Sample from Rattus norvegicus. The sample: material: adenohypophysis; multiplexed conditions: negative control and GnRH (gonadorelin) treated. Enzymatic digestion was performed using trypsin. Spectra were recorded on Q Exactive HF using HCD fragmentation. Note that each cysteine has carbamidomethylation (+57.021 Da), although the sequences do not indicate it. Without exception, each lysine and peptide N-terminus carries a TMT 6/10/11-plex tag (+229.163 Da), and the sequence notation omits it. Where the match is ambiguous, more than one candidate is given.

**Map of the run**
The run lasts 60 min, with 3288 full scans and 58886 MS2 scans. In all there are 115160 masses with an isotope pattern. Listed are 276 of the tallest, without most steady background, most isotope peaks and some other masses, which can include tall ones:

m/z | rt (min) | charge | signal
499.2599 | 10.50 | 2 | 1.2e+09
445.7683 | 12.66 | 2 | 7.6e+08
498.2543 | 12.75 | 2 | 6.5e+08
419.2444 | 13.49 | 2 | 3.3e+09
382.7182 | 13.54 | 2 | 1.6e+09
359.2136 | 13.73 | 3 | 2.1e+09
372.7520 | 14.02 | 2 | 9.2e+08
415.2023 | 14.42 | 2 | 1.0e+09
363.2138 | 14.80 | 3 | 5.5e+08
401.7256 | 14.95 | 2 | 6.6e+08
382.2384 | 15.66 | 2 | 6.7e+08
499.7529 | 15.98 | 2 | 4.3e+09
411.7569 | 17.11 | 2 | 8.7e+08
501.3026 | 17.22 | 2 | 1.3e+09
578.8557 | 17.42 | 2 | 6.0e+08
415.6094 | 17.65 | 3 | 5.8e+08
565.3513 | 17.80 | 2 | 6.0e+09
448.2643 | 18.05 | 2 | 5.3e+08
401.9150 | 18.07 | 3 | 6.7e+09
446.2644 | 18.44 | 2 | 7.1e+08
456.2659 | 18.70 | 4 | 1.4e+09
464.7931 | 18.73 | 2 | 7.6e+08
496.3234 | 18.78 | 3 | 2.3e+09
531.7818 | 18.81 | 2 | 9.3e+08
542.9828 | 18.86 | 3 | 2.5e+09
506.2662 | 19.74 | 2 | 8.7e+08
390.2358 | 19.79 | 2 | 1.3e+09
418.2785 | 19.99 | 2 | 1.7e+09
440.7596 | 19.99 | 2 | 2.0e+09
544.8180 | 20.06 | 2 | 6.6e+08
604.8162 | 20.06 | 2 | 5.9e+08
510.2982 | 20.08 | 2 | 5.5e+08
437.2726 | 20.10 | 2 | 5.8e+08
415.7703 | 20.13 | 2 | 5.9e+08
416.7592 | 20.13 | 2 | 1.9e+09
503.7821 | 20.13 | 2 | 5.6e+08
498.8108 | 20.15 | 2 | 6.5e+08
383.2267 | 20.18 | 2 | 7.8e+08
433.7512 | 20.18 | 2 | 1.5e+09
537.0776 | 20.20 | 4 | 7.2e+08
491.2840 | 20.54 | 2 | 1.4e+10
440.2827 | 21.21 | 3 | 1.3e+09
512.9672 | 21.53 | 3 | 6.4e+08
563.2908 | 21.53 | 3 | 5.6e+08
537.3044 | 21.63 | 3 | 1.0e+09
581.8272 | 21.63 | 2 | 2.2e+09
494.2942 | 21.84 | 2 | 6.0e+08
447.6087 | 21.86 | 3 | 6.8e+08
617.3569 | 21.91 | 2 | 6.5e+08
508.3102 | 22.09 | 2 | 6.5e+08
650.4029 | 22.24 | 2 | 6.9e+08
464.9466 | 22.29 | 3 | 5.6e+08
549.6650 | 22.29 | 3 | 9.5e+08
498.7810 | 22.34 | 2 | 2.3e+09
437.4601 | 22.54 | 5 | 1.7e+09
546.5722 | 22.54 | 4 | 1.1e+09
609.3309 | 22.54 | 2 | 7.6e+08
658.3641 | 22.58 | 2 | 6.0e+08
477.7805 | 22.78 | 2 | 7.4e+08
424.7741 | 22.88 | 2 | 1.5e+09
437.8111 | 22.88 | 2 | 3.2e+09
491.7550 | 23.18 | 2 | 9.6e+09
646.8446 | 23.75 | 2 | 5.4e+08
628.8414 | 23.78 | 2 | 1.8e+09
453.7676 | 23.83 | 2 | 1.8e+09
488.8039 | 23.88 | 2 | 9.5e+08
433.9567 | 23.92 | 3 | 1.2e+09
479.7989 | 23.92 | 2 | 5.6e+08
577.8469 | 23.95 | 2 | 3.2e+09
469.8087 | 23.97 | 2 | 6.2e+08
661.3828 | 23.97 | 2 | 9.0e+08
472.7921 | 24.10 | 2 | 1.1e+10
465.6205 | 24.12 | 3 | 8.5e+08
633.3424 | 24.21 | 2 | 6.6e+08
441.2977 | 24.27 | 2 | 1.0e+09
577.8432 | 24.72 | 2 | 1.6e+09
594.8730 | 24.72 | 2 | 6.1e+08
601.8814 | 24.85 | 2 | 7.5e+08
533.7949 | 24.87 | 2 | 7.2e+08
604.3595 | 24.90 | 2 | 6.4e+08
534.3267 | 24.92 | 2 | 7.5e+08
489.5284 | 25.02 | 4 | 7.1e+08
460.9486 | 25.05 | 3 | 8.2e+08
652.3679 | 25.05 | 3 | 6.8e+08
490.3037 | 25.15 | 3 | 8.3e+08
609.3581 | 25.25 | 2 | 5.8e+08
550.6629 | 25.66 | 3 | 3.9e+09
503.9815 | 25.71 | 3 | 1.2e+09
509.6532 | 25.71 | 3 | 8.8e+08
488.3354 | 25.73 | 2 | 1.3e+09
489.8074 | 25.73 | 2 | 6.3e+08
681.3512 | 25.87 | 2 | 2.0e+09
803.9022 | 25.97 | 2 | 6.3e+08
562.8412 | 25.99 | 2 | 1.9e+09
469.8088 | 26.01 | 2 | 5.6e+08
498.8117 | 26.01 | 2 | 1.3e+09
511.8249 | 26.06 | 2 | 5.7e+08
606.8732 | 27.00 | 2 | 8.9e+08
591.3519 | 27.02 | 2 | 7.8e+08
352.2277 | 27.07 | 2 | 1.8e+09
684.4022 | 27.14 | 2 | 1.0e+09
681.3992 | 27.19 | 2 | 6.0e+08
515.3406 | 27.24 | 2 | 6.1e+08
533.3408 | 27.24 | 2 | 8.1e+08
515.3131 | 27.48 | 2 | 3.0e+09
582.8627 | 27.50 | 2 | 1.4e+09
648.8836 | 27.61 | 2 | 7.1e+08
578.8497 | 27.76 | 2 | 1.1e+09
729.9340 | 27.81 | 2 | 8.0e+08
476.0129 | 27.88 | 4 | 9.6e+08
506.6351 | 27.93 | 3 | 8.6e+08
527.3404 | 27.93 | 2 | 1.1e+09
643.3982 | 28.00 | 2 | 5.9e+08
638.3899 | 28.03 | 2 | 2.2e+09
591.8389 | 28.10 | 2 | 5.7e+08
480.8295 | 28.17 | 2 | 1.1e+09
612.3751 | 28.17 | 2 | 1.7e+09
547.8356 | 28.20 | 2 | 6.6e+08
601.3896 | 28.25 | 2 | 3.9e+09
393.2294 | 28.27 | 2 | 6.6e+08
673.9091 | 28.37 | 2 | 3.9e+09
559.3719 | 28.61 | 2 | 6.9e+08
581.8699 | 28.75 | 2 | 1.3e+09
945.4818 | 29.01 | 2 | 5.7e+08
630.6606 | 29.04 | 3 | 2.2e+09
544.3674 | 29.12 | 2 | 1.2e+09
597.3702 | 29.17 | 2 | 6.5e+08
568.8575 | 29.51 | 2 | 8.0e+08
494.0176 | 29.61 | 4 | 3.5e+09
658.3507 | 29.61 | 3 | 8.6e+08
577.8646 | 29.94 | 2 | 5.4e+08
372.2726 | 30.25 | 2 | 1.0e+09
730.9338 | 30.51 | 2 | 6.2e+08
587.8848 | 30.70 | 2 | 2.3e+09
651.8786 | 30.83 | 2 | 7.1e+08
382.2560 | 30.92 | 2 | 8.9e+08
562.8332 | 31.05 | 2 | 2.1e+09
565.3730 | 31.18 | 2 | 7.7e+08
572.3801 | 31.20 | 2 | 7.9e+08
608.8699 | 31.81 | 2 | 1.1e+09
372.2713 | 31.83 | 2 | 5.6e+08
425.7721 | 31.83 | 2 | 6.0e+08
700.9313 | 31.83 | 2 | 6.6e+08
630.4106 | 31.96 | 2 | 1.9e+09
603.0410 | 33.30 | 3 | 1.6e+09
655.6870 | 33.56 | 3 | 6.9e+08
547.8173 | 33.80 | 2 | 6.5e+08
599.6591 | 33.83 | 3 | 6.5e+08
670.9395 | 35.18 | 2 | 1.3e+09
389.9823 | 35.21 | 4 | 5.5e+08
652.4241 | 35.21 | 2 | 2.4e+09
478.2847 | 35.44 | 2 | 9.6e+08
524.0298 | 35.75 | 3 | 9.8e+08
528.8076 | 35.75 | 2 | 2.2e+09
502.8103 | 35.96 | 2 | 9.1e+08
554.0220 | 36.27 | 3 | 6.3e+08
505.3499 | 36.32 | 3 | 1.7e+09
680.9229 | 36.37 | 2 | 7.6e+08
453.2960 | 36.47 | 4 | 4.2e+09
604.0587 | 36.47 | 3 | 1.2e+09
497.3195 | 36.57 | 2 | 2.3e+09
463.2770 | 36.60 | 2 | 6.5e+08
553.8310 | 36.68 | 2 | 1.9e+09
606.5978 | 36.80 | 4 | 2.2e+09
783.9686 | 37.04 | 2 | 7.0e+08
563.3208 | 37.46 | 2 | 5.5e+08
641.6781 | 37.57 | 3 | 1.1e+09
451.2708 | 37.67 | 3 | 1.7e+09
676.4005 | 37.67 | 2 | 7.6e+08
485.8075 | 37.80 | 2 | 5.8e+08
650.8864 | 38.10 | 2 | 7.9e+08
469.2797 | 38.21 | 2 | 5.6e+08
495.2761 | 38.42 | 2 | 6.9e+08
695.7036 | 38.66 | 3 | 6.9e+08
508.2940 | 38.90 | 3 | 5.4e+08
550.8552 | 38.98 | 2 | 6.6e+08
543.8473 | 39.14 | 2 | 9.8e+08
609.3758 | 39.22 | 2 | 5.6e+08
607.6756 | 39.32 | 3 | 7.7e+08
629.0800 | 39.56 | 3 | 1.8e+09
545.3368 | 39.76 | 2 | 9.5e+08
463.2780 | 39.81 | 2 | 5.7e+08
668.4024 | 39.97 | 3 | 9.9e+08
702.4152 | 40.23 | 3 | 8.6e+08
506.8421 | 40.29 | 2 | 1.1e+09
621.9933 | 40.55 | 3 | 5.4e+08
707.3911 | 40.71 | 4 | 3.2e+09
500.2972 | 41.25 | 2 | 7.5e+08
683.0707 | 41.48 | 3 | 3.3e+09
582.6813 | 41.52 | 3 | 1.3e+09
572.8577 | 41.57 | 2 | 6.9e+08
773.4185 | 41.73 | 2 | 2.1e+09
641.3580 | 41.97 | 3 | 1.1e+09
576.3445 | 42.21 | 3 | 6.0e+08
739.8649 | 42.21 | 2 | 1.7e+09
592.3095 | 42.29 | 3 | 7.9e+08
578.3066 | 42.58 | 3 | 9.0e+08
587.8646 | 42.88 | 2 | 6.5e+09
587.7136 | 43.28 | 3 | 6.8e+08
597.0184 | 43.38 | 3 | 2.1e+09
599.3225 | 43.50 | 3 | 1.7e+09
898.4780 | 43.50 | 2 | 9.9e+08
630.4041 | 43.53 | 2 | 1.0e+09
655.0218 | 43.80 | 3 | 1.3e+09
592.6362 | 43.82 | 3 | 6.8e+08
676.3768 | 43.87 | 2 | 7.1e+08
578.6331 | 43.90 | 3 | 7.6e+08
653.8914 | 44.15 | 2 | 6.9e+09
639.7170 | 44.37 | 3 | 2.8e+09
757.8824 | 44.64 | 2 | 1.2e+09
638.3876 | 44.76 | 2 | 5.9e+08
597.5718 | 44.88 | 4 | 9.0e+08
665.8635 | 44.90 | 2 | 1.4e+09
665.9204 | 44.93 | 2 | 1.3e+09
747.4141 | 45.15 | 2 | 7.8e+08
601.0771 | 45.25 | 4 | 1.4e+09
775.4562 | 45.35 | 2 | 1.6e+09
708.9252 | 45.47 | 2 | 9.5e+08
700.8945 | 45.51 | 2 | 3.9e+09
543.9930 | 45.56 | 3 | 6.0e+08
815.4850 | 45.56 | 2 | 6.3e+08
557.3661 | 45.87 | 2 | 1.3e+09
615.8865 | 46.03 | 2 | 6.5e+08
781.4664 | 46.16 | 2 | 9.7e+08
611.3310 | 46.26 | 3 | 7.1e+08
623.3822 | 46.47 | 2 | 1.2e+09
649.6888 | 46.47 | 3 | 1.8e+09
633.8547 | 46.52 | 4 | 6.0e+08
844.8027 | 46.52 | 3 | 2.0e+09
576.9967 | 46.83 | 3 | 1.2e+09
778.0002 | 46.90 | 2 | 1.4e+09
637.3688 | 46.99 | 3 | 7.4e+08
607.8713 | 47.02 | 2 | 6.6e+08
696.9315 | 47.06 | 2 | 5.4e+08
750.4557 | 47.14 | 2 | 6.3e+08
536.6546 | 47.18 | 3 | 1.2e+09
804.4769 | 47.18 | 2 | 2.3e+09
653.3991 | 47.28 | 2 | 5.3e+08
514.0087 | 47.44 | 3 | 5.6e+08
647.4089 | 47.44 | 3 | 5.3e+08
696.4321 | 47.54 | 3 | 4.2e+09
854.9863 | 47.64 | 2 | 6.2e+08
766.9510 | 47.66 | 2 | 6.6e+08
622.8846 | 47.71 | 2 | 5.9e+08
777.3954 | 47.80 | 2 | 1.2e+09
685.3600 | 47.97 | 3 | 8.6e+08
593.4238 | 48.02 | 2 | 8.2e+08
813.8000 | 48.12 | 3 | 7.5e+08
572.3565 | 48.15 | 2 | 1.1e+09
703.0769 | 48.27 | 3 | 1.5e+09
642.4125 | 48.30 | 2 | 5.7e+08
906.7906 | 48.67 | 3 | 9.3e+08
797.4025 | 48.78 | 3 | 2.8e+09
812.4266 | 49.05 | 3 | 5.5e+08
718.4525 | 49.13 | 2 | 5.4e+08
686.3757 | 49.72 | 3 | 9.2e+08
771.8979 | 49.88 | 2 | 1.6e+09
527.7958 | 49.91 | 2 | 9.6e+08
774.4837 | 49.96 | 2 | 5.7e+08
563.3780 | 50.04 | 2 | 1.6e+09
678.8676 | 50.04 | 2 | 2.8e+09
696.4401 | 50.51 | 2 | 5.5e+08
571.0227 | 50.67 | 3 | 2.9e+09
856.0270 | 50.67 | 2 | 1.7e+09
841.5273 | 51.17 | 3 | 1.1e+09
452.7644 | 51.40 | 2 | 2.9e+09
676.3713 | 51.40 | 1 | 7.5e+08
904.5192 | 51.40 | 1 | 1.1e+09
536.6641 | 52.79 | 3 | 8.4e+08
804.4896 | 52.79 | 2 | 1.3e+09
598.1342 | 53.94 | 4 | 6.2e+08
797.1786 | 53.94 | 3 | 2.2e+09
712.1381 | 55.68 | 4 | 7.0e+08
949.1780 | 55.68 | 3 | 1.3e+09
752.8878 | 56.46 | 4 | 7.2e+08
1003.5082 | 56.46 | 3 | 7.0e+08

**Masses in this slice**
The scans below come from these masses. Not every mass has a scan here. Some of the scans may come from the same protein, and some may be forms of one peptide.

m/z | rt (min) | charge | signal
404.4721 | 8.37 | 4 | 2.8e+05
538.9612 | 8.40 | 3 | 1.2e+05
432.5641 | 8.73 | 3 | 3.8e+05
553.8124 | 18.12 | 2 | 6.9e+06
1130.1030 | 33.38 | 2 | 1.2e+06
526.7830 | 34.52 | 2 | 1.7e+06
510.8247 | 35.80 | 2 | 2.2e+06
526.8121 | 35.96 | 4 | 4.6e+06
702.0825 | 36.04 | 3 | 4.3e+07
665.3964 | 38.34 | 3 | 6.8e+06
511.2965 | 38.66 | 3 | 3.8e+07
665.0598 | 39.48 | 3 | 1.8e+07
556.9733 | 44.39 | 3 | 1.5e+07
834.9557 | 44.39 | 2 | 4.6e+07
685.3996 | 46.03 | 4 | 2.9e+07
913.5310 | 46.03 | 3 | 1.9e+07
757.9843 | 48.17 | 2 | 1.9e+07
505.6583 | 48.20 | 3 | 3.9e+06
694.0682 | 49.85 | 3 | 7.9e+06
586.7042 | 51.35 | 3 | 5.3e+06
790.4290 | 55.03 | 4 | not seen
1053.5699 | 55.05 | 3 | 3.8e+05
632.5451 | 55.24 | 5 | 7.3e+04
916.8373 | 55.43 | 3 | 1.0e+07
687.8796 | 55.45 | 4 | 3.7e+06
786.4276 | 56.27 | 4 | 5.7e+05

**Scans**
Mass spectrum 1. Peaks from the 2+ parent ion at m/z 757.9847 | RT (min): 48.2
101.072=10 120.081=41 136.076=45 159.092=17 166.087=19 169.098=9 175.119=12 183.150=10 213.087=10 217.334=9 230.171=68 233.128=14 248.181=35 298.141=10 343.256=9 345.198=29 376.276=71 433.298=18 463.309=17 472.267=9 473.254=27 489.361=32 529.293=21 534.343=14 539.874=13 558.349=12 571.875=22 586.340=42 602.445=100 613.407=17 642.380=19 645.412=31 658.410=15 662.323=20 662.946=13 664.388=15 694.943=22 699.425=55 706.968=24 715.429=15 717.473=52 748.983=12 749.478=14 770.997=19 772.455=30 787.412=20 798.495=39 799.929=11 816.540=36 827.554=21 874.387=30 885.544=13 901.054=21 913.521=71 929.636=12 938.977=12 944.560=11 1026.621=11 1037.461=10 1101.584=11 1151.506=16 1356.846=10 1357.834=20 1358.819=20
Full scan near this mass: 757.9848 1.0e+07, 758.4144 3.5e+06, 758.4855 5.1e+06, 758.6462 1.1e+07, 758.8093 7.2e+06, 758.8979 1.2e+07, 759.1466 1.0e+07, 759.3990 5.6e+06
Fragment assignments:
* 101.072 = imm Q
* 230.171 = whole tag
* 345.198 = b1
* 376.276 = y1
* 473.254 = b2
* 489.361 = y2
* 558.349 = a3
* 586.340 = b3
* 602.445 = y3
* 699.425 = b4
* 717.473 = y4
* 748.983 = p-H2O²⁺
* 798.495 = b5
* 816.540 = y5
* 913.521 = b6
Match: DQLIVN(deam)LLK [0.99]
Source protein: L-lactate dehydrogenase A chain (Ldha, P04642)

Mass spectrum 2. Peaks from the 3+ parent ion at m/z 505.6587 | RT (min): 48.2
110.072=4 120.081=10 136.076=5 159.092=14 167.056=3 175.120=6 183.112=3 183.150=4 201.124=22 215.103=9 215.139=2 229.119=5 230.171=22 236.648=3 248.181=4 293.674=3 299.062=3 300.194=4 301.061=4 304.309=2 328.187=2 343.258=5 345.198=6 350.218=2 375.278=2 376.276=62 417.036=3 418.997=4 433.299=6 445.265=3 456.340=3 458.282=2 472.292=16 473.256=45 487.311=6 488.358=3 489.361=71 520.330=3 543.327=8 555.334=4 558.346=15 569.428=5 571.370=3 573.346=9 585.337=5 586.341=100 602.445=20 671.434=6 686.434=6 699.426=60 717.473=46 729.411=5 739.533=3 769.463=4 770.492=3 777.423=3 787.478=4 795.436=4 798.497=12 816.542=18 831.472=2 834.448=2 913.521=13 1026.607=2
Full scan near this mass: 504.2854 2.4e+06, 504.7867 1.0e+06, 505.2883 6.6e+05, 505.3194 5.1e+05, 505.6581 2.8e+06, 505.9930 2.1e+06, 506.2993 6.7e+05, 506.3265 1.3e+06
Same neutral mass as scan 1, at another charge and at about the same time. Shared peaks include scan 1's b4, b5, b6, y1, y2, y3, y4 and y5.
Fragment assignments:
* 201.124 = internal N(deam)L-CO
* 215.103 = internal VN(deam)
* 229.119 = internal N(deam)L
* 230.171 = whole tag
* 328.187 = internal IVN(deam)
* 345.198 = b1
* 376.276 = y1
* 445.265 = a2
* 473.256 = b2
* 489.361 = y2
* 558.346 = a3
* 586.341 = b3
* 602.445 = y3
* 671.434 = a4
* 699.426 = b4
* 717.473 = y4
* 798.497 = b5
* 816.542 = y5
* 913.521 = b6
* 1026.607 = b7
Match: DQLIVN(deam)LLK [0.99]
Source protein: L-lactate dehydrogenase A chain (Ldha, P04642)

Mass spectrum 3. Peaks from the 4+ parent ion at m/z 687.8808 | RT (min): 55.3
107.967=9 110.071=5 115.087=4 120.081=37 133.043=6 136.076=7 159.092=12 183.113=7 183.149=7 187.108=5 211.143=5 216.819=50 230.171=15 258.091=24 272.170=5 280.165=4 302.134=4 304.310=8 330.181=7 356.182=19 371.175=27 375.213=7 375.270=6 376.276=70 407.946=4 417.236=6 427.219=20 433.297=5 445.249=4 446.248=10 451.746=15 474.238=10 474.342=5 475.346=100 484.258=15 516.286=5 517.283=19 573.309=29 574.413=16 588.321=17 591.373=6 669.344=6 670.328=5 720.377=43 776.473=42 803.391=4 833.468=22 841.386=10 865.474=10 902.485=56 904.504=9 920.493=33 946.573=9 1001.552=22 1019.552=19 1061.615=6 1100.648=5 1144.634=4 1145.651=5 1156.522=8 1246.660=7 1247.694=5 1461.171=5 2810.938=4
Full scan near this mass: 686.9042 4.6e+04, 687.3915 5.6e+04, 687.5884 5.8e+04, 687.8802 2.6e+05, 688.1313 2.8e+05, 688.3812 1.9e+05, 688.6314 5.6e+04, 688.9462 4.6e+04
Fragment assignments:
* 120.081 = imm F
* 133.043 = imm C(cam)
* 187.108 = internal SV
* 230.171 = whole tag
* 258.091 = internal PC
* 302.134 = internal SDV
* 371.175 = internal PCI
* 376.276 = y1
* 446.248 = a2
* 474.238 = b2
* 475.346 = y2
* 484.258 = internal PCIL
* 573.309 = b3
* 574.413 = y3
* 669.344 = internal PCILGQ
* 720.377 = b4
* 776.473 = y5
* 833.468 = b5
* 865.474 = y14²⁺
* 902.485 = b6-H2O
* 920.493 = b6
* 946.573 = y7
* 1001.552 = b7-H2O
* 1019.552 = b7
* 1061.615 = y8
Match: EDVFLSVPCILGQN(deam)GISDVVK [0.95]
Source protein: L-lactate dehydrogenase A chain (Ldha, P04642)

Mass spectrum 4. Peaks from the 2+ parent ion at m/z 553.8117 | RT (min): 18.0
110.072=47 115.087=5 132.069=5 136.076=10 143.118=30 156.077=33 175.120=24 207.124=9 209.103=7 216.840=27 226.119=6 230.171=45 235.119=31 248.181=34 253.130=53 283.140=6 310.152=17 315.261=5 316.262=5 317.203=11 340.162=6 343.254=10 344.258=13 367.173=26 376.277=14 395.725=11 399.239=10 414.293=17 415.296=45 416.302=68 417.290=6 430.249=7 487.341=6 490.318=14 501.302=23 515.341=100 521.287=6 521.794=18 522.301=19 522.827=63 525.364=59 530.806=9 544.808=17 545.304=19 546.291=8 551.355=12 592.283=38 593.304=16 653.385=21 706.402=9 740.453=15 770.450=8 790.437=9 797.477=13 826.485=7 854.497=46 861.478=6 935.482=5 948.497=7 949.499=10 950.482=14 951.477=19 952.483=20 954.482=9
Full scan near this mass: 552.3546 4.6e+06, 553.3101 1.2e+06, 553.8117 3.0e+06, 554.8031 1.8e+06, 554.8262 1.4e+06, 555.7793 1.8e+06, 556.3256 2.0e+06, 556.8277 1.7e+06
Fragment assignments:
* 110.072 = imm H
* 156.077 = y1
* 230.171 = whole tag
* 235.119 = y2-H2O
* 253.130 = y2
* 283.140 = internal PQG
* 310.152 = y3
* 317.203 = b1
* 340.162 = internal PQGG
* 367.173 = y4
* 487.341 = a3
* 515.341 = b3
* 544.808 = p-H2O²⁺
* 545.304 = p-NH3²⁺
* 592.283 = y6
* 740.453 = b5
* 797.477 = b6
* 854.497 = b7
Match: SVVPQGGPH [0.99]
Source protein: Heparan sulfate proteoglycan 2 (Hspg2, F1LTJ5)

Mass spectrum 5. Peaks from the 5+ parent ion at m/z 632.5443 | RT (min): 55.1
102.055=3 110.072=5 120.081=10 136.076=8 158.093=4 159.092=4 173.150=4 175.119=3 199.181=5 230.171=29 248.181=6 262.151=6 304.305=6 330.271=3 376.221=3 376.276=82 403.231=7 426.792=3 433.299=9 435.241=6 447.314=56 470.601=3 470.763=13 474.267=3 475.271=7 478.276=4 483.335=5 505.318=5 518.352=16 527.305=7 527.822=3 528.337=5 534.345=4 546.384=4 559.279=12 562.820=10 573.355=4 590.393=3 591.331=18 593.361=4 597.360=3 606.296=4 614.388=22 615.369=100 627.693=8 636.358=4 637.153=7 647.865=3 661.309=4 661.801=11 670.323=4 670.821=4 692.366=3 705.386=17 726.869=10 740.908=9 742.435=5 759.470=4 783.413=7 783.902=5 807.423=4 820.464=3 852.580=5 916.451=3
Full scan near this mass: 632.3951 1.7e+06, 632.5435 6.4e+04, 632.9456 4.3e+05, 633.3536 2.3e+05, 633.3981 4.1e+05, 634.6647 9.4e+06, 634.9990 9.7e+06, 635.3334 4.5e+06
Fragment assignments:
* 102.055 = imm E
* 110.072 = imm H
* 158.093 = y1-NH3
* 175.119 = y1
* 230.171 = whole tag
* 262.151 = y2
* 435.241 = b5²⁺
* 470.763 = b6²⁺
* 527.305 = b7²⁺
* 559.279 = y5
* 562.820 = b8²⁺
* 591.331 = b9²⁺
* 606.296 = y11²⁺
* 647.865 = b10²⁺
* 661.309 = y12-H2O²⁺
* 661.801 = y12-NH3²⁺
* 670.323 = y12²⁺
* 670.821 = y12²⁺ isotope
* 705.386 = b11²⁺
* 726.869 = y13²⁺
* 740.908 = b12²⁺
* 783.413 = y14²⁺
* 916.451 = y8
Match: EHLLM(ox)ALAGIDALLIQASHTQQPAESR [0.99]
Source protein: Heparan sulfate proteoglycan 2 (Hspg2, F1LTJ5)

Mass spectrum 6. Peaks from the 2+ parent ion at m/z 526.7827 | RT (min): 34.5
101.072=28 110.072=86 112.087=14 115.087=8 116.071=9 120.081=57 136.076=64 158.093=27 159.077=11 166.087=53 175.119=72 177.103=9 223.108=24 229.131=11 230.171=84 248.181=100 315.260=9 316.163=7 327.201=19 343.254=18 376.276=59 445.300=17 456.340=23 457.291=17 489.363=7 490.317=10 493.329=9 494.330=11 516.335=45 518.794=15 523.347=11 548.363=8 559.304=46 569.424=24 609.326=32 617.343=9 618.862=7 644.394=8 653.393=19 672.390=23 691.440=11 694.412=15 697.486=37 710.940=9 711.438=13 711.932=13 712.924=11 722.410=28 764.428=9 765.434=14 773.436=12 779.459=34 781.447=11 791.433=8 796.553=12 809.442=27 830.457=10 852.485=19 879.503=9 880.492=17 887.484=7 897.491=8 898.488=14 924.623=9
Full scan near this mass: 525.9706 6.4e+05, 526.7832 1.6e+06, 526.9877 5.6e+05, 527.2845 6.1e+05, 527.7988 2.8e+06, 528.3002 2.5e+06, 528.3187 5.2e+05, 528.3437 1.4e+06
Fragment assignments:
* 101.072 = imm Q
* 120.081 = imm F
* 166.087 = y1
* 223.108 = y2
* 230.171 = whole tag
* 559.304 = b3
* 644.394 = a4
* 672.390 = b4
* 773.436 = b5
* 830.457 = b6
* 887.484 = b7
Match: NSQLTGGF [0.65]; alternatively other [0.35]
Source protein: Heparan sulfate proteoglycan 2 (Hspg2, F1LTJ5), if the peptide is right

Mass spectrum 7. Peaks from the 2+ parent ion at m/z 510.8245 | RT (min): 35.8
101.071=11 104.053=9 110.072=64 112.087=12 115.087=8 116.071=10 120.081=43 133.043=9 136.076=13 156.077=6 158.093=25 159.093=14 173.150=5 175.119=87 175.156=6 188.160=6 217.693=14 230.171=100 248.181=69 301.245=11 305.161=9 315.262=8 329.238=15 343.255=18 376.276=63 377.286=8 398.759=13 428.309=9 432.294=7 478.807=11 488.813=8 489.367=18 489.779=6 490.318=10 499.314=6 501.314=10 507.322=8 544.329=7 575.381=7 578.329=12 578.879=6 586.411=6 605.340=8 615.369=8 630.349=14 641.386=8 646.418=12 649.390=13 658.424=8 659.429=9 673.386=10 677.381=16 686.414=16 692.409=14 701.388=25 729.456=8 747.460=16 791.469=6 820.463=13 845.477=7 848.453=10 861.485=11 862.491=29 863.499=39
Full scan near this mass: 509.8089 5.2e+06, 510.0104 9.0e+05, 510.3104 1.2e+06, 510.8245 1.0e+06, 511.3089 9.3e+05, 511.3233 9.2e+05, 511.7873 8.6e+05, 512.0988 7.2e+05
Fragment assignments:
* 112.087 = imm R-NH3
* 120.081 = imm F
* 158.093 = y1-NH3
* 175.119 = y1
* 230.171 = whole tag
* 301.245 = a1
* 329.238 = b1
* 428.309 = b2
* 575.381 = b3
* 646.418 = b4
* 692.409 = y6
* 729.456 = b5-H2O
* 747.460 = b5
Match: VVFATVR [0.98]
Source protein: [histone H3]-lysine(4) N-methyltransferase (Setd1b, A0A8I6ANV4)

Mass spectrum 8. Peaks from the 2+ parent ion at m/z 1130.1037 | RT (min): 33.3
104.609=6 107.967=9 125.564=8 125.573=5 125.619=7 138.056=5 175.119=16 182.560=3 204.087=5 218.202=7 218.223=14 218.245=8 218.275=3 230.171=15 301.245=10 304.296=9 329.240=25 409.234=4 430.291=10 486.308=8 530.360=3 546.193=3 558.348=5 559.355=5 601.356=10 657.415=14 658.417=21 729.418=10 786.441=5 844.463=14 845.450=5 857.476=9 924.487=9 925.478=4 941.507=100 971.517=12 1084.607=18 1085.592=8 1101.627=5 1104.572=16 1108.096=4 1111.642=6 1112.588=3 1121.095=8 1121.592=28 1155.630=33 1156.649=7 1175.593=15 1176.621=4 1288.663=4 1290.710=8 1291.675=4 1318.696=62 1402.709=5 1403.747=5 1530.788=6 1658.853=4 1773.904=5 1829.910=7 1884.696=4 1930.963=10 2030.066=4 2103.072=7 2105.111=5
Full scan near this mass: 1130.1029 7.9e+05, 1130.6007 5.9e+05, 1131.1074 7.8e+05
Fragment assignments:
* 175.119 = y1
* 230.171 = whole tag
* 301.245 = a1
* 329.240 = b1
* 430.291 = b2
* 486.308 = y4
* 601.356 = b4
* 729.418 = b5
* 786.441 = b6
* 844.463 = y8
* 857.476 = b7
* 924.487 = y9-NH3
* 941.507 = y9
* 971.517 = b8
* 1084.607 = b9
* 1104.572 = y10
* 1121.095 = p-H2O²⁺
* 1121.592 = p-NH3²⁺
* 1155.630 = b10
* 1175.593 = y11
* 1290.710 = a11
* 1318.696 = b11
* 1402.709 = y13
* 1530.788 = y15
* 1658.853 = y16
* 1773.904 = b16
* 1829.910 = y18
* 1930.963 = y19
Match: VTGNQGANIAYPP(ox)GSTPTIR [0.70]; alternatively other [0.30]
Source protein: Heparan sulfate proteoglycan 2 (Hspg2, F1LTJ5), if the peptide is right

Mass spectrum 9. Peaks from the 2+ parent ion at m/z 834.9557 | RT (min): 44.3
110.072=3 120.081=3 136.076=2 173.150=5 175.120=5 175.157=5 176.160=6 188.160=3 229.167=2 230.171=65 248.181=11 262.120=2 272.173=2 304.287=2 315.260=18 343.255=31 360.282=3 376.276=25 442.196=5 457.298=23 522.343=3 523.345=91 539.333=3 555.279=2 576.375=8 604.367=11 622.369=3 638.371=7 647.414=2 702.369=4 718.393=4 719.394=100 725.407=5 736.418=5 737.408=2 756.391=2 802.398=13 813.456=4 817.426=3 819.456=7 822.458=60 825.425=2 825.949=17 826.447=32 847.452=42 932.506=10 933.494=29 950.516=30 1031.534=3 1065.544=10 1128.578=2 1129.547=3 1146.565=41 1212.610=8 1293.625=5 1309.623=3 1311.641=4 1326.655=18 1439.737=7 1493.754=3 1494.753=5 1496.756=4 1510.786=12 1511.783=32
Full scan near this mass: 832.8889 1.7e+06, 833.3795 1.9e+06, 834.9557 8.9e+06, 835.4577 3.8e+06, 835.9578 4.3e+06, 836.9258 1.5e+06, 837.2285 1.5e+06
Fragment assignments:
* 120.081 = imm F
* 230.171 = whole tag
* 262.120 = internal NF
* 315.260 = a1
* 343.255 = b1
* 376.276 = y1
* 457.298 = b2
* 523.345 = y2
* 576.375 = a3
* 604.367 = b3
* 638.371 = y3
* 702.369 = b4-NH3
* 719.394 = b4
* 725.407 = y4
* 819.456 = a5
* 822.458 = y5
* 825.949 = p-H2O²⁺
* 826.447 = p-NH3²⁺
* 847.452 = b5
* 932.506 = y6-H2O
* 933.494 = y6-NH3
* 950.516 = y6
* 1031.534 = b7
* 1065.544 = y7
* 1129.547 = b8-NH3
* 1146.565 = b8
* 1212.610 = y8
* 1293.625 = b9
* 1309.623 = y9-NH3
* 1326.655 = y9
Match: LNFDQPSDFK [0.99]
Source protein: Heparan sulfate proteoglycan 2 (Hspg2, F1LTJ5)

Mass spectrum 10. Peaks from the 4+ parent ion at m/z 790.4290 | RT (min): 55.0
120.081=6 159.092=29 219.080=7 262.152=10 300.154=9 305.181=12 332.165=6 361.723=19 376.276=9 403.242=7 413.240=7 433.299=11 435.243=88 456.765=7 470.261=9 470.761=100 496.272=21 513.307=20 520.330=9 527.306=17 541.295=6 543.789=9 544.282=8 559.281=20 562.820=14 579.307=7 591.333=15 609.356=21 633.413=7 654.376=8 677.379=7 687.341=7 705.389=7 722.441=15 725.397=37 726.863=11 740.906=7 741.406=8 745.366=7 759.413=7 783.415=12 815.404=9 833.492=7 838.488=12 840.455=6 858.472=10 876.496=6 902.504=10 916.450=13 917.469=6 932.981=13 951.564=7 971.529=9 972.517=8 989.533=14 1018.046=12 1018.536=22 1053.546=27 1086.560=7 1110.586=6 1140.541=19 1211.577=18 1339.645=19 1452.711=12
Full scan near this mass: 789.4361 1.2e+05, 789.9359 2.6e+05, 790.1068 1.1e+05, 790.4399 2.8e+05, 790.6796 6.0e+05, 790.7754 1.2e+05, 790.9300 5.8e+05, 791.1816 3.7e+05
Same neutral mass as scan 5, in a different charge state and at about the same time. The peaks in common include that scan's b9²⁺, b11²⁺, b12²⁺, y2, y5, y8, y13²⁺ and y14²⁺.
Fragment assignments:
* 219.080 = internal M(ox)A
* 262.152 = y2
* 300.154 = internal IDA
* 305.181 = b3²⁺
* 332.165 = internal LM(ox)A
* 361.723 = b4²⁺
* 413.240 = internal IDAL
* 435.243 = b5²⁺
* 470.761 = b6²⁺
* 496.272 = b2
* 527.306 = b7²⁺
* 559.281 = y5
* 562.820 = b8²⁺
* 591.333 = b9²⁺
* 609.356 = b3
* 687.341 = y6
* 705.389 = b11²⁺
* 722.441 = b4
* 726.863 = y13²⁺
* 740.906 = b12²⁺
* 741.406 = b12²⁺ isotope
* 783.415 = y14²⁺
* 815.404 = y7
* 916.450 = y8
* 932.981 = y17²⁺
* 989.533 = y18²⁺
* 1053.546 = y20²⁺
* 1140.541 = y10
* 1211.577 = y11
* 1339.645 = y12
* 1452.711 = y13
Match: EHLLM(ox)ALAGIDALLIQASHTQQPAESR [0.99]
Source protein: Heparan sulfate proteoglycan 2 (Hspg2, F1LTJ5)

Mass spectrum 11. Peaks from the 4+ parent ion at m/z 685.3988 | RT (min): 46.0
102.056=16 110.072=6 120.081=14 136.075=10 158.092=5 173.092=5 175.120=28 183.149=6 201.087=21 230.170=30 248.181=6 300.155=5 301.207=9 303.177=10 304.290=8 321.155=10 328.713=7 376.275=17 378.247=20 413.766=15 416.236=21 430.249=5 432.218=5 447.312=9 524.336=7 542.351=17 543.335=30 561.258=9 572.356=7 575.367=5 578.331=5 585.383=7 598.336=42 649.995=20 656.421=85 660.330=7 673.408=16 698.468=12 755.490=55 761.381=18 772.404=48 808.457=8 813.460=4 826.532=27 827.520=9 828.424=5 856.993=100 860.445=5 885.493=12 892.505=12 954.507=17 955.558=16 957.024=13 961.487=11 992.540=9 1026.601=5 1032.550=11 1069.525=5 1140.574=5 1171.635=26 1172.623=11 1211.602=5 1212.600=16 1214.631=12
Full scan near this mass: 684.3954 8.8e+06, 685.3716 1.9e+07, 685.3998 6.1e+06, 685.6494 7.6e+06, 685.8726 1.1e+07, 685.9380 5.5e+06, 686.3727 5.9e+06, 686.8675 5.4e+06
Fragment assignments:
* 102.056 = imm E
* 158.092 = y1-NH3
* 173.092 = internal AE-CO
* 175.120 = y1
* 201.087 = internal AE
* 230.170 = whole tag
* 300.155 = internal VAE
* 301.207 = b1
* 303.177 = y2
* 430.249 = b2
* 432.218 = y3
* 524.336 = internal PSK-H2O
* 542.351 = internal PSK
* 543.335 = b3
* 561.258 = y4
* 656.421 = b4
* 660.330 = y5
* 755.490 = b5
* 761.381 = y6
* 808.457 = y12²⁺
* 813.460 = y20³⁺
* 826.532 = b6
* 856.993 = y13²⁺
* 860.445 = y7
* 892.505 = y14²⁺
* 955.558 = b7
* 957.024 = y15²⁺
* 961.487 = y8
* 992.540 = y16²⁺
* 1026.601 = b8
* 1171.635 = y10
Match: AELLVAEAPSKPITVTVEEQR [0.99]
Source protein: Heparan sulfate proteoglycan 2 (Hspg2, F1LTJ5)

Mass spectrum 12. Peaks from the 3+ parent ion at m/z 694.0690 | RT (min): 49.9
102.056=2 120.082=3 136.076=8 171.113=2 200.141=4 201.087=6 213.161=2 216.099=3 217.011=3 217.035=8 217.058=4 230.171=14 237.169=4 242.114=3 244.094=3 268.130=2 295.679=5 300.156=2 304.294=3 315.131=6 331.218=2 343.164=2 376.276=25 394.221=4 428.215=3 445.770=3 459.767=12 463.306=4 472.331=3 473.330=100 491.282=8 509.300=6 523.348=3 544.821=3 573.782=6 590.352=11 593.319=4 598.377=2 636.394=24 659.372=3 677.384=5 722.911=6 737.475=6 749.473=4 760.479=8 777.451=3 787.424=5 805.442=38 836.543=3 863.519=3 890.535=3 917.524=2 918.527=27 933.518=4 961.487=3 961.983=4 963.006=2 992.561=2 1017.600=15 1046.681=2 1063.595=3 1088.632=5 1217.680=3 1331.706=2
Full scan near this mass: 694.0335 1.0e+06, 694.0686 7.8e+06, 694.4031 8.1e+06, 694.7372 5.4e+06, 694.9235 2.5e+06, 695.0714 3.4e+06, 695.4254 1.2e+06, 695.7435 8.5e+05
Fragment assignments:
* 102.056 = imm E
* 120.082 = imm F
* 136.076 = imm Y
* 171.113 = internal VA
* 201.087 = internal AE
* 213.161 = internal IV
* 216.099 = internal SQ
* 230.171 = whole tag
* 237.169 = y2²⁺
* 244.094 = internal EN
* 300.156 = internal VAE
* 315.131 = internal AEN
* 376.276 = y1
* 428.215 = internal AENL
* 473.330 = y2
* 491.282 = b2
* 590.352 = b3
* 636.394 = y3
* 659.372 = b4-H2O
* 677.384 = b4
* 749.473 = y4
* 777.451 = a5
* 787.424 = b5-H2O
* 805.442 = b5
* 863.519 = y5
* 890.535 = a6
* 918.527 = b6
* 992.561 = y6
* 1017.600 = b7
* 1063.595 = y7
* 1088.632 = b8
* 1217.680 = b9
* 1331.706 = b10
Match: NFVSQIVAENLYPK [0.99]
Source protein: Torsin (Tor1b, A6JU10)

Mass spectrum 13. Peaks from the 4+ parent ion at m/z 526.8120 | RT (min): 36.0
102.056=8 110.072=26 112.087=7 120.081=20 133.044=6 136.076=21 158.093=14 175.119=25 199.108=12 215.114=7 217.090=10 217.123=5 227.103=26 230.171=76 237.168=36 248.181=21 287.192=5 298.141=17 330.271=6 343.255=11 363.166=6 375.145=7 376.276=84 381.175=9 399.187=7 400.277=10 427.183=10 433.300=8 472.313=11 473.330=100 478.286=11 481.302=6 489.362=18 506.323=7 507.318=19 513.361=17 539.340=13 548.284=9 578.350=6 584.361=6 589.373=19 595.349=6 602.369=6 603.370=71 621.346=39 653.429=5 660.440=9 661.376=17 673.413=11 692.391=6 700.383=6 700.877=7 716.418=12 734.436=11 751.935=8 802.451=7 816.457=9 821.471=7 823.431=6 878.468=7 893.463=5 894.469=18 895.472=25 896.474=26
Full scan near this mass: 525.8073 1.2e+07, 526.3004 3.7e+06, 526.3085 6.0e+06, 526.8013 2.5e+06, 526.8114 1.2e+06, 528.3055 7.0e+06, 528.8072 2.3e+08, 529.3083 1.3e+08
Fragment assignments:
* 102.056 = imm E
* 136.076 = imm Y
* 199.108 = internal PE-CO
* 227.103 = internal PE
* 230.171 = whole tag
* 237.168 = y2²⁺
* 298.141 = internal PEA
* 343.255 = b1
* 376.276 = y1
* 427.183 = internal PEAE
* 473.330 = y2
* 506.323 = b2
* 584.361 = y3-H2O
* 602.369 = y3
* 603.370 = b6²⁺
* 621.346 = b3
* 673.413 = y4
* 716.418 = b8²⁺
* 734.436 = b4
* 751.935 = b9²⁺
* 802.451 = y5
* 816.457 = b10²⁺
Match: IYDLNKPEAEPK [0.99]
Source protein: Serine-threonine kinase receptor-associated protein (Strap, Q5XIG8)

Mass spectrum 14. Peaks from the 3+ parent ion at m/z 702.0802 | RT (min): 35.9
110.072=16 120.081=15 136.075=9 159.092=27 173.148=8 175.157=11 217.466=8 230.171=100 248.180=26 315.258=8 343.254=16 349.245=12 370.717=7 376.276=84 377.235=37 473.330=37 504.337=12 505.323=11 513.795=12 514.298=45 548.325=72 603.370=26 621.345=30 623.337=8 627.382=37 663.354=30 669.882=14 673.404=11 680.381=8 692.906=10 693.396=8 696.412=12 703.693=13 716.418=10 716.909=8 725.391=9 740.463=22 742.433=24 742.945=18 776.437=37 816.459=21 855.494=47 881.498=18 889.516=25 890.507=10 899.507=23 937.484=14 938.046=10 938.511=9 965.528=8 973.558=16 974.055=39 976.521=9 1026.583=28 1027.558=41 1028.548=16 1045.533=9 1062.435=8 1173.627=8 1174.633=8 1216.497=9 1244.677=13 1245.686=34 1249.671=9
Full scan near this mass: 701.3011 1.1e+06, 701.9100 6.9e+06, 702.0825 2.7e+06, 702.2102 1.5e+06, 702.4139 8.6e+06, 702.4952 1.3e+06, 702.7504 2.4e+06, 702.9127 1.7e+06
The same neutral mass as scan 13, in a different charge state and at about the same time. The peaks in common include that scan's b1, b3, b6²⁺, b8²⁺, b10²⁺, y1, y2 and y4.
Fragment assignments:
* 136.075 = imm Y
* 230.171 = whole tag
* 315.258 = a1
* 343.254 = b1
* 376.276 = y1
* 473.330 = y2
* 603.370 = b6²⁺
* 621.345 = b3
* 673.404 = y4
* 696.412 = p-NH3³⁺
* 716.418 = b8²⁺
* 816.459 = b10²⁺
* 881.498 = y11²⁺
* 899.507 = y6
Match: IYDLNKPEAEPK [0.99]
Source protein: Serine-threonine kinase receptor-associated protein (Strap, Q5XIG8)
Likely also present: FHLIDGDK [z=2] - b2 514.298, y3 548.325, b3 627.382, y4 663.354, b4 740.463, y5 776.437, b5 855.494, y6 889.516, y7 1026.583

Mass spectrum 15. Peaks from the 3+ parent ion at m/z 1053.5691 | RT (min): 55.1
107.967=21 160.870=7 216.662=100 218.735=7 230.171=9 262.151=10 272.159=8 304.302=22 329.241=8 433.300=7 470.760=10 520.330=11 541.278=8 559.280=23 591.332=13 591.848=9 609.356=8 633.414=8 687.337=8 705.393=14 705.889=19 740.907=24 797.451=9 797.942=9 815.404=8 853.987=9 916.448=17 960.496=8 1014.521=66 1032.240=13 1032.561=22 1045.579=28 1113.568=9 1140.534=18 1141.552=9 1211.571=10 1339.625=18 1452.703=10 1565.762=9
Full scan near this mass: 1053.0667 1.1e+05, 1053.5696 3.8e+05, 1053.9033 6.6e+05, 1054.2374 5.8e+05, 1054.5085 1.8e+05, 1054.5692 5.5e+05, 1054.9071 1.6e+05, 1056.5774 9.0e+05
Same neutral mass as scan 5, in a different charge state and at about the same time. Recurring here: scan 5's b6²⁺, b9²⁺, b11²⁺, b12²⁺, y2, y5 and y8.
Fragment assignments:
* 230.171 = whole tag
* 262.151 = y2
* 470.760 = b6²⁺
* 541.278 = y5-H2O
* 559.280 = y5
* 591.332 = b9²⁺
* 609.356 = b3
* 687.337 = y6
* 705.393 = b11²⁺
* 705.889 = b11²⁺ isotope
* 740.907 = b12²⁺
* 797.451 = b13²⁺
* 815.404 = y7
* 853.987 = b14²⁺
* 916.448 = y8
* 1032.240 = p-CH4SO³⁺
* 1140.534 = y10
* 1211.571 = y11
* 1339.625 = y12
* 1452.703 = y13
Match: EHLLM(ox)ALAGIDALLIQASHTQQPAESR [0.99]
Source protein: Heparan sulfate proteoglycan 2 (Hspg2, F1LTJ5)

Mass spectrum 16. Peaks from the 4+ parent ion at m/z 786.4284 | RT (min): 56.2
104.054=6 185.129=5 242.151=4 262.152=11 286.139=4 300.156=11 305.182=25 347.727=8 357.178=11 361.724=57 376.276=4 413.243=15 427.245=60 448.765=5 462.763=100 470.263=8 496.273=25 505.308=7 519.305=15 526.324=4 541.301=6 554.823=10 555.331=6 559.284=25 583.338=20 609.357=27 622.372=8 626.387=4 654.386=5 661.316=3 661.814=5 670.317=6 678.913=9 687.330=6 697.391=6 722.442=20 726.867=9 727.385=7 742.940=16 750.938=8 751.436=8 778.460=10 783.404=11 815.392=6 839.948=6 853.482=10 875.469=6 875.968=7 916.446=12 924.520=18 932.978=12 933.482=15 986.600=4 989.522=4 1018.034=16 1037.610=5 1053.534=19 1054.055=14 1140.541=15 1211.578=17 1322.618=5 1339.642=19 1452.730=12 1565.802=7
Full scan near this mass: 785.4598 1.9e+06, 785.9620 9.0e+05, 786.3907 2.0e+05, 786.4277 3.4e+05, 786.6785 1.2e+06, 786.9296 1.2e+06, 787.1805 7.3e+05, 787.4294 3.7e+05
Against scan 5, the neutral mass is about 16.00 Da lighter. Recurring here: that scan's y2, y5, y8, y12²⁺, y13²⁺ and y14²⁺. Shifted by that mass, divided by the ion's charge: scan 5's b5²⁺ to 427.245, b6²⁺ to 462.763, b7²⁺ to 519.305, b8²⁺ to 554.823, b9²⁺ to 583.338.
Fragment assignments:
* 104.054 = imm M
* 185.129 = internal AL
* 242.151 = internal IQ
* 262.152 = y2
* 286.139 = internal GID
* 300.156 = internal IDA
* 305.182 = b3²⁺
* 357.178 = internal AGID
* 361.724 = b4²⁺
* 413.243 = internal IDAL
* 427.245 = b5²⁺
* 462.763 = b6²⁺
* 496.273 = b2
* 519.305 = b7²⁺
* 554.823 = b8²⁺
* 559.284 = y5
* 583.338 = b9²⁺
* 609.357 = b3
* 661.316 = y12-H2O²⁺
* 661.814 = y12-NH3²⁺
* 670.317 = y12²⁺
* 697.391 = b11²⁺
* 722.442 = b4
* 726.867 = y13²⁺
* 783.404 = y14²⁺
* 839.948 = y15²⁺
* 853.482 = b5
* 875.469 = y16²⁺
* 875.968 = y16²⁺ isotope
* 916.446 = y8
* 924.520 = b6
* 932.978 = y17²⁺
* 933.482 = y17²⁺ isotope
* 989.522 = y18²⁺
* 1018.034 = y19²⁺
* 1037.610 = b7
* 1140.541 = y10
* 1211.578 = y11
* 1322.618 = y12-NH3
* 1339.642 = y12
* 1452.730 = y13
* 1565.802 = y14
Match: EHLLMALAGIDALLIQASHTQQPAESR [0.99]
Source protein: Heparan sulfate proteoglycan 2 (Hspg2, F1LTJ5)

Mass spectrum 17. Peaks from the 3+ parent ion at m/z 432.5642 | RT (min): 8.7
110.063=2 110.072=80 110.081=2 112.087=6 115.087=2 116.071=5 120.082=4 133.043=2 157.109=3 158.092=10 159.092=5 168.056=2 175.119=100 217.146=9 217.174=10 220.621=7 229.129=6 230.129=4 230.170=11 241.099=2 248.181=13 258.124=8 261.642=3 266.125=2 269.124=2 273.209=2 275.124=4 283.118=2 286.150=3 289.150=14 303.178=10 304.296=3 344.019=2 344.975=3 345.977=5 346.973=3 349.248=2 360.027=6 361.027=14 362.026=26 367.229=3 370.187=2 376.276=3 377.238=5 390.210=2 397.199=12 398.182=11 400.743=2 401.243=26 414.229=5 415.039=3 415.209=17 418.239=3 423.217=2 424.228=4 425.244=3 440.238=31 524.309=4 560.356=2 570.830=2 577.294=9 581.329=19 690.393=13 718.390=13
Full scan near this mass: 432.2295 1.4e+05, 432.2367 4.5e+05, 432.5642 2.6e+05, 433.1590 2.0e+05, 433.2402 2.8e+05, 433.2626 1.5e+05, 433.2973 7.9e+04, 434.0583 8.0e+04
Fragment assignments:
* 110.072 = imm H
* 112.087 = imm R-NH3
* 120.082 = imm F
* 157.109 = y1-H2O
* 158.092 = y1-NH3
* 175.119 = y1
* 220.621 = y3²⁺
* 230.170 = whole tag
* 266.125 = internal HQ
* 275.124 = internal HH
* 286.150 = y2-NH3
* 289.150 = y4²⁺
* 303.178 = y2
* 349.248 = a1
* 377.238 = b1
* 440.238 = y3
* 524.309 = b2
* 577.294 = y4
* 581.329 = b3
* 690.393 = a4
* 718.390 = b4
Match: FFGHHHQR via the M+1 peak [0.99]
Source protein: Zinc finger MYND domain-containing protein 11 (Zmynd11, F7FKH2)

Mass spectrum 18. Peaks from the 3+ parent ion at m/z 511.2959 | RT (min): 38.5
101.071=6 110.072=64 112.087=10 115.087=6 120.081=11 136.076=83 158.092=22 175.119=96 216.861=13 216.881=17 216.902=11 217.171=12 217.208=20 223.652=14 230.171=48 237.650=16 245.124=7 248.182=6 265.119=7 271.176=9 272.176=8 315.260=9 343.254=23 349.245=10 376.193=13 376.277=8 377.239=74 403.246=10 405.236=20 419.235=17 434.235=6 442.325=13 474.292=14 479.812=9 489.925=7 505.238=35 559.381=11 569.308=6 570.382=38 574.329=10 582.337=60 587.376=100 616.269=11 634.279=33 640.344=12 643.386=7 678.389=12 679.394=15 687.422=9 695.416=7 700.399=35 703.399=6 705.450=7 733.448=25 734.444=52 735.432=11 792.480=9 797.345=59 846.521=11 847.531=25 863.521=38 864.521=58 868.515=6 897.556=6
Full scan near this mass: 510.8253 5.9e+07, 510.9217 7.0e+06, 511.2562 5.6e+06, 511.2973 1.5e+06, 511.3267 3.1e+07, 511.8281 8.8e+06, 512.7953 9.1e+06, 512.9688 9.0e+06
Fragment assignments:
* 110.072 = imm H
* 112.087 = imm R-NH3
* 158.092 = y1-NH3
* 175.119 = y1
* 230.171 = whole tag
* 272.176 = y2
* 315.260 = a1
* 343.254 = b1
* 419.235 = b5²⁺
* 582.337 = y5
* 643.386 = b3
* 678.389 = y6-NH3
* 679.394 = b10²⁺
* 695.416 = y6
* 700.399 = b4
Match: LNWGHIPVNPR [0.99]
Source protein: Heparan sulfate proteoglycan 2 (Hspg2, F1LTJ5)

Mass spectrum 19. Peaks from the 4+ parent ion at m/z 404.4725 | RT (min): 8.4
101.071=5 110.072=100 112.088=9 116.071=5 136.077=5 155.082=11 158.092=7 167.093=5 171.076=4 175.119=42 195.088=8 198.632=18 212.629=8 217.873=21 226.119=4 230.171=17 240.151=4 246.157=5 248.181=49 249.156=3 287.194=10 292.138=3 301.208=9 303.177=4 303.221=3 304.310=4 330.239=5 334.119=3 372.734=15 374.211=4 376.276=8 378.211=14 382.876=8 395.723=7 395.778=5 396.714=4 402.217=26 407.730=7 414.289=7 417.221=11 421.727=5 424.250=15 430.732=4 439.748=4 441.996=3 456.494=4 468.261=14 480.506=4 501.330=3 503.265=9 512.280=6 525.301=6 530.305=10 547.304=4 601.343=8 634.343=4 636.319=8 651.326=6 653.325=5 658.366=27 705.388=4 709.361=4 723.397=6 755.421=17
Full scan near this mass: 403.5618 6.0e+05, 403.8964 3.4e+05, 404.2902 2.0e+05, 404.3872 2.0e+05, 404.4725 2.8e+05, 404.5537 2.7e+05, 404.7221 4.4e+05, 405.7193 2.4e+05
Fragment assignments:
* 101.071 = imm Q
* 110.072 = imm H
* 112.088 = imm R-NH3
* 155.082 = internal PG
* 158.092 = y1-NH3
* 175.119 = y1
* 212.629 = b2²⁺
* 226.119 = internal PGA
* 230.171 = whole tag
* 287.194 = b1
* 303.177 = y2
* 378.211 = y7²⁺
* 417.221 = y3
* 421.727 = b6-H2O²⁺
* 424.250 = b2
* 430.732 = b6²⁺
* 525.301 = b3
* 530.305 = y4
* 601.343 = y5
* 658.366 = y6
* 705.388 = b5-H2O
* 723.397 = b5
* 755.421 = y7
Match: GHTPTHPGALNQR [0.99]
Source protein: Heparan sulfate proteoglycan 2 (Hspg2, F1LTJ5)

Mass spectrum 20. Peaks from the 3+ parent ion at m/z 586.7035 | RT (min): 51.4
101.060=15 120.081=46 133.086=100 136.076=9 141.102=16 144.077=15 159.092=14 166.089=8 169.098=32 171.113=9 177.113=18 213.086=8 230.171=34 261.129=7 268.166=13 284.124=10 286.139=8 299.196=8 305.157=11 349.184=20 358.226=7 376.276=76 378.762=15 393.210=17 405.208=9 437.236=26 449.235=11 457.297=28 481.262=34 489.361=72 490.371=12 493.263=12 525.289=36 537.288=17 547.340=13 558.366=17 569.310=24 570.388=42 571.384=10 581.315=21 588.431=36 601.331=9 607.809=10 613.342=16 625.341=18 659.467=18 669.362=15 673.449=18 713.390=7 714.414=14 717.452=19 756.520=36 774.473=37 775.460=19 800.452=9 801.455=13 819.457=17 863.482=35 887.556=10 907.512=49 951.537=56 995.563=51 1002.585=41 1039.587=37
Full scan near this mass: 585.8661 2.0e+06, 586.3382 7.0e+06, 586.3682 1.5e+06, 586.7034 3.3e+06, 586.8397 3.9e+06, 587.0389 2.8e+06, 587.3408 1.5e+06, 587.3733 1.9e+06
Fragment assignments:
* 120.081 = imm F
* 230.171 = whole tag
* 268.166 = internal PAV
* 284.124 = internal DPA
* 286.139 = internal GLD
* 358.226 = b2
* 376.276 = y1
* 378.762 = y5²⁺
* 457.297 = b3
* 489.361 = y2
* 570.388 = b4
* 588.431 = y3
* 659.467 = y4
* 717.452 = b5
* 756.520 = y5
* 774.473 = b6
* 887.556 = b7
* 1002.585 = b8
Match: GAVLFGLDPAVIK [0.99]
Source protein: Heat shock 70 kDa protein 12A (Hspa12a, A0A8I6A691)

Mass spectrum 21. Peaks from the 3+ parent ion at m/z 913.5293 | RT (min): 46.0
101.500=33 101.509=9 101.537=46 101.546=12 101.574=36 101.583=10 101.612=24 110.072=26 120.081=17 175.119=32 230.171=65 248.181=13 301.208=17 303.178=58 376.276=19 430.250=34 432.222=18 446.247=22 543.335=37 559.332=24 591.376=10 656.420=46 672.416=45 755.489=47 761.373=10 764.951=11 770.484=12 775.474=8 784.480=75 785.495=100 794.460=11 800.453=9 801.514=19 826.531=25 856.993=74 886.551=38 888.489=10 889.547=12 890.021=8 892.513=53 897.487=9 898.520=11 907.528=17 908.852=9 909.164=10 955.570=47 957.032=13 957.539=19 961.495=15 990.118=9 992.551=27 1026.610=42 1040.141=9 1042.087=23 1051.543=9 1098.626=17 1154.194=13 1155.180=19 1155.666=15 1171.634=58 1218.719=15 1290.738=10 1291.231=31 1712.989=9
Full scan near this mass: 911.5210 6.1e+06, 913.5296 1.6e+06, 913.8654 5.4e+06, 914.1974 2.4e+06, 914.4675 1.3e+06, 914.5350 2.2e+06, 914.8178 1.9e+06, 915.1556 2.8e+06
Same neutral mass as scan 11, in a different charge state and at about the same time. The peaks in common include that scan's y3, y6, y8, y10, y13²⁺, y14²⁺, y15²⁺ and y16²⁺.
Fragment assignments:
* 175.119 = y1
* 230.171 = whole tag
* 301.208 = b1
* 303.178 = y2
* 430.250 = b2
* 432.222 = y3
* 543.335 = b3
* 656.420 = b4
* 755.489 = b5
* 761.373 = y6
* 764.951 = y11²⁺
* 775.474 = b11-H2O²⁺
* 784.480 = b11²⁺
* 826.531 = b6
* 856.993 = y13²⁺
* 889.547 = b13²⁺
* 892.513 = y14²⁺
* 907.528 = p-H2O³⁺
* 955.570 = b7
* 957.032 = y15²⁺
* 957.539 = y15²⁺ isotope
* 961.495 = y8
* 992.551 = y16²⁺
* 1026.610 = b8
* 1040.141 = b16²⁺
* 1042.087 = y17²⁺
* 1098.626 = y18²⁺
* 1154.194 = b18²⁺
* 1155.180 = y19²⁺
* 1171.634 = y10
* 1218.719 = b19²⁺
* 1712.989 = y13
Match: AELLVAEAPSKPITVTVEEQR [0.99]
Source protein: Heparan sulfate proteoglycan 2 (Hspg2, F1LTJ5)

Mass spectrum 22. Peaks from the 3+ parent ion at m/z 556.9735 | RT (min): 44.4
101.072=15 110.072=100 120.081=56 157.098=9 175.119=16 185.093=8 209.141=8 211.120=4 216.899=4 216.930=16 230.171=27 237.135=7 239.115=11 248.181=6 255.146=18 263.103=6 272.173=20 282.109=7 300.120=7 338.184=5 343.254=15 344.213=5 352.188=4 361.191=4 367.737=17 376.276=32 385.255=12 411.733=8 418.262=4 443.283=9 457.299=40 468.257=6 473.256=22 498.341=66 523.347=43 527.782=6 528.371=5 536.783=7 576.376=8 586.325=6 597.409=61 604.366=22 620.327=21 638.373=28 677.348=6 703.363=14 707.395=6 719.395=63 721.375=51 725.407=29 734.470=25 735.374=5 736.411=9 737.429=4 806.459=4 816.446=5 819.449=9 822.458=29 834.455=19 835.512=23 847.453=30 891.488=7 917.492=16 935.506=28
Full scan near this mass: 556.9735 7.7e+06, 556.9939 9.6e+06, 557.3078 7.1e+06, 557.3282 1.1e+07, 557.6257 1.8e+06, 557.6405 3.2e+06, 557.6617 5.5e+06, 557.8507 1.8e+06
The same neutral mass as scan 9, in a different charge state and at about the same time. Recurring here: scan 9's b3, b4, b5, y1, y2, y3, y4 and y5.
Fragment assignments:
* 101.072 = imm Q
* 120.081 = imm F
* 230.171 = whole tag
* 282.109 = internal PSD-H2O
* 300.120 = internal PSD
* 343.254 = b1
* 376.276 = y1
* 411.733 = y5²⁺
* 457.299 = b2
* 523.347 = y2
* 576.376 = a3
* 604.366 = b3
* 638.373 = y3
* 707.395 = y4-H2O
* 719.395 = b4
* 725.407 = y4
* 822.458 = y5
* 847.453 = b5
Match: LNFDQPSDFK [0.99]
Source protein: Heparan sulfate proteoglycan 2 (Hspg2, F1LTJ5)
Likely also present: NEFTITHVLIPR [z=3] - y1 175.119, y2 272.173, y3 385.255, b2 473.256, y4 498.341, y5 597.409, b3 620.327, b4 721.375, y6 734.470, b5 834.455, y7 835.512, b6 935.506

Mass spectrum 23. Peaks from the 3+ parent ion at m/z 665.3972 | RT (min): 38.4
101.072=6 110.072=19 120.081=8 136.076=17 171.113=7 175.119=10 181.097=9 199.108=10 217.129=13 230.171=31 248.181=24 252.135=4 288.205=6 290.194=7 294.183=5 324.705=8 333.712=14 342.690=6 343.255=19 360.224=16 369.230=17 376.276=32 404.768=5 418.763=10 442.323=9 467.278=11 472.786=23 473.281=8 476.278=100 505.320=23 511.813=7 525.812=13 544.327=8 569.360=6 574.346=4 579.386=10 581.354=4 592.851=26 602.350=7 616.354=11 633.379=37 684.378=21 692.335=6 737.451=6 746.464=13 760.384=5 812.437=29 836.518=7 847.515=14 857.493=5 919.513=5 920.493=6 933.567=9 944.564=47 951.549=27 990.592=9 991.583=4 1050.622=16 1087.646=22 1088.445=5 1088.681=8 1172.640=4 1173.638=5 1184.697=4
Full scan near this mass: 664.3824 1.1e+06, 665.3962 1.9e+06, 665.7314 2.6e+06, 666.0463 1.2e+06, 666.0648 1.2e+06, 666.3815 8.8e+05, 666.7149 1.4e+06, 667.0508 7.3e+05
Fragment assignments:
* 101.072 = imm Q
* 110.072 = imm H
* 171.113 = internal AV
* 181.097 = internal PT-H2O
* 199.108 = internal PT
* 230.171 = whole tag
* 290.194 = b3²⁺
* 324.705 = b4-H2O²⁺
* 333.712 = b4²⁺
* 343.255 = b1
* 360.224 = b5-H2O²⁺
* 369.230 = b5²⁺
* 376.276 = y1
* 418.763 = b6²⁺
* 442.323 = b2
* 467.278 = b7-H2O²⁺
* 472.786 = y6²⁺
* 476.278 = b7²⁺
* 505.320 = y2
* 525.812 = b8²⁺
* 574.346 = b9²⁺
* 579.386 = b3
* 616.354 = y3-NH3
* 633.379 = y3
* 737.451 = b5
* 746.464 = y4
* 836.518 = b6
* 847.515 = y5
* 944.564 = y6
* 951.549 = b7
* 1050.622 = b8
Match: LVHSAVDVPTIQEK [0.99]
Source protein: Zinc finger MYND domain-containing protein 11 (Zmynd11, F7FKH2)

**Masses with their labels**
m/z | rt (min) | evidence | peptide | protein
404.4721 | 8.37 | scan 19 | GHTPTHPGALNQR | Hspg2
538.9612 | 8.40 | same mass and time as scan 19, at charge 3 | GHTPTHPGALNQR | Hspg2
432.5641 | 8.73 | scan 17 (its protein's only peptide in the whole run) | FFGHHHQR via the M+1 peak | Zmynd11 (rests on one peptide)
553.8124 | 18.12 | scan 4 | SVVPQGGPH | Hspg2
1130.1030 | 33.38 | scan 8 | VTGNQGANIAYPP(ox)GSTPTIR (uncertain) | Hspg2, if the peptide is right
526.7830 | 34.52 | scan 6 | NSQLTGGF (uncertain) | Hspg2, if the peptide is right
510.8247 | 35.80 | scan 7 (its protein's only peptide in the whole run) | VVFATVR | Setd1b (rests on one peptide)
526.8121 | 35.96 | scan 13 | IYDLNKPEAEPK | Strap
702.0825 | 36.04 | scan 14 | IYDLNKPEAEPK | Strap
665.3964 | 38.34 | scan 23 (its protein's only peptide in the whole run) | LVHSAVDVPTIQEK | Zmynd11 (rests on one peptide)
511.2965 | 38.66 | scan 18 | LNWGHIPVNPR | Hspg2
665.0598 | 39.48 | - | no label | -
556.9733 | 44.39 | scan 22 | LNFDQPSDFK | Hspg2
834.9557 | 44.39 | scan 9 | LNFDQPSDFK | Hspg2
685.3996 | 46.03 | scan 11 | AELLVAEAPSKPITVTVEEQR | Hspg2
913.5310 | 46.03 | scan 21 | AELLVAEAPSKPITVTVEEQR | Hspg2
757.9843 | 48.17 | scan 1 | DQLIVN(deam)LLK | Ldha
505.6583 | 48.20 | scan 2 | DQLIVN(deam)LLK | Ldha
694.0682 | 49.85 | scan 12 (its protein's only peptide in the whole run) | NFVSQIVAENLYPK | Tor1b (rests on one peptide)
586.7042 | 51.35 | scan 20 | GAVLFGLDPAVIK | Hspa12a
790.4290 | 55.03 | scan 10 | EHLLM(ox)ALAGIDALLIQASHTQQPAESR | Hspg2
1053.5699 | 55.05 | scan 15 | EHLLM(ox)ALAGIDALLIQASHTQQPAESR | Hspg2
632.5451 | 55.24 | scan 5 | EHLLM(ox)ALAGIDALLIQASHTQQPAESR | Hspg2
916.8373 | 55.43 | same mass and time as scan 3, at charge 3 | EDVFLSVPCILGQN(deam)GISDVVK | Ldha
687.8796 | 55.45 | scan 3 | EDVFLSVPCILGQN(deam)GISDVVK | Ldha
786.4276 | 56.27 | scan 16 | EHLLMALAGIDALLIQASHTQQPAESR | Hspg2

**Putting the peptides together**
- Scans 1, 2 and 3: 2 peptides of L-lactate dehydrogenase A chain (Ldha, P04642). These scans cover residues 6-14 and 285-305 of its 332 residues.
- Scans 4, 5, 9, 10, 11, 15, 16, 18, 19, 21 and 22: 6 peptides of Heparan sulfate proteoglycan 2 (Hspg2, F1LTJ5). These scans cover residues 458-468, 558-567, 664-676, 1091-1117, 1701-1709 and 1774-1794 of its 4408 residues. Scans 6 and 8 may belong here too.
- Scans 17 and 23: 2 peptides of Zinc finger MYND domain-containing protein 11 (Zmynd11, F7FKH2). These scans cover residues 191-204 and 310-317 of its 658 residues.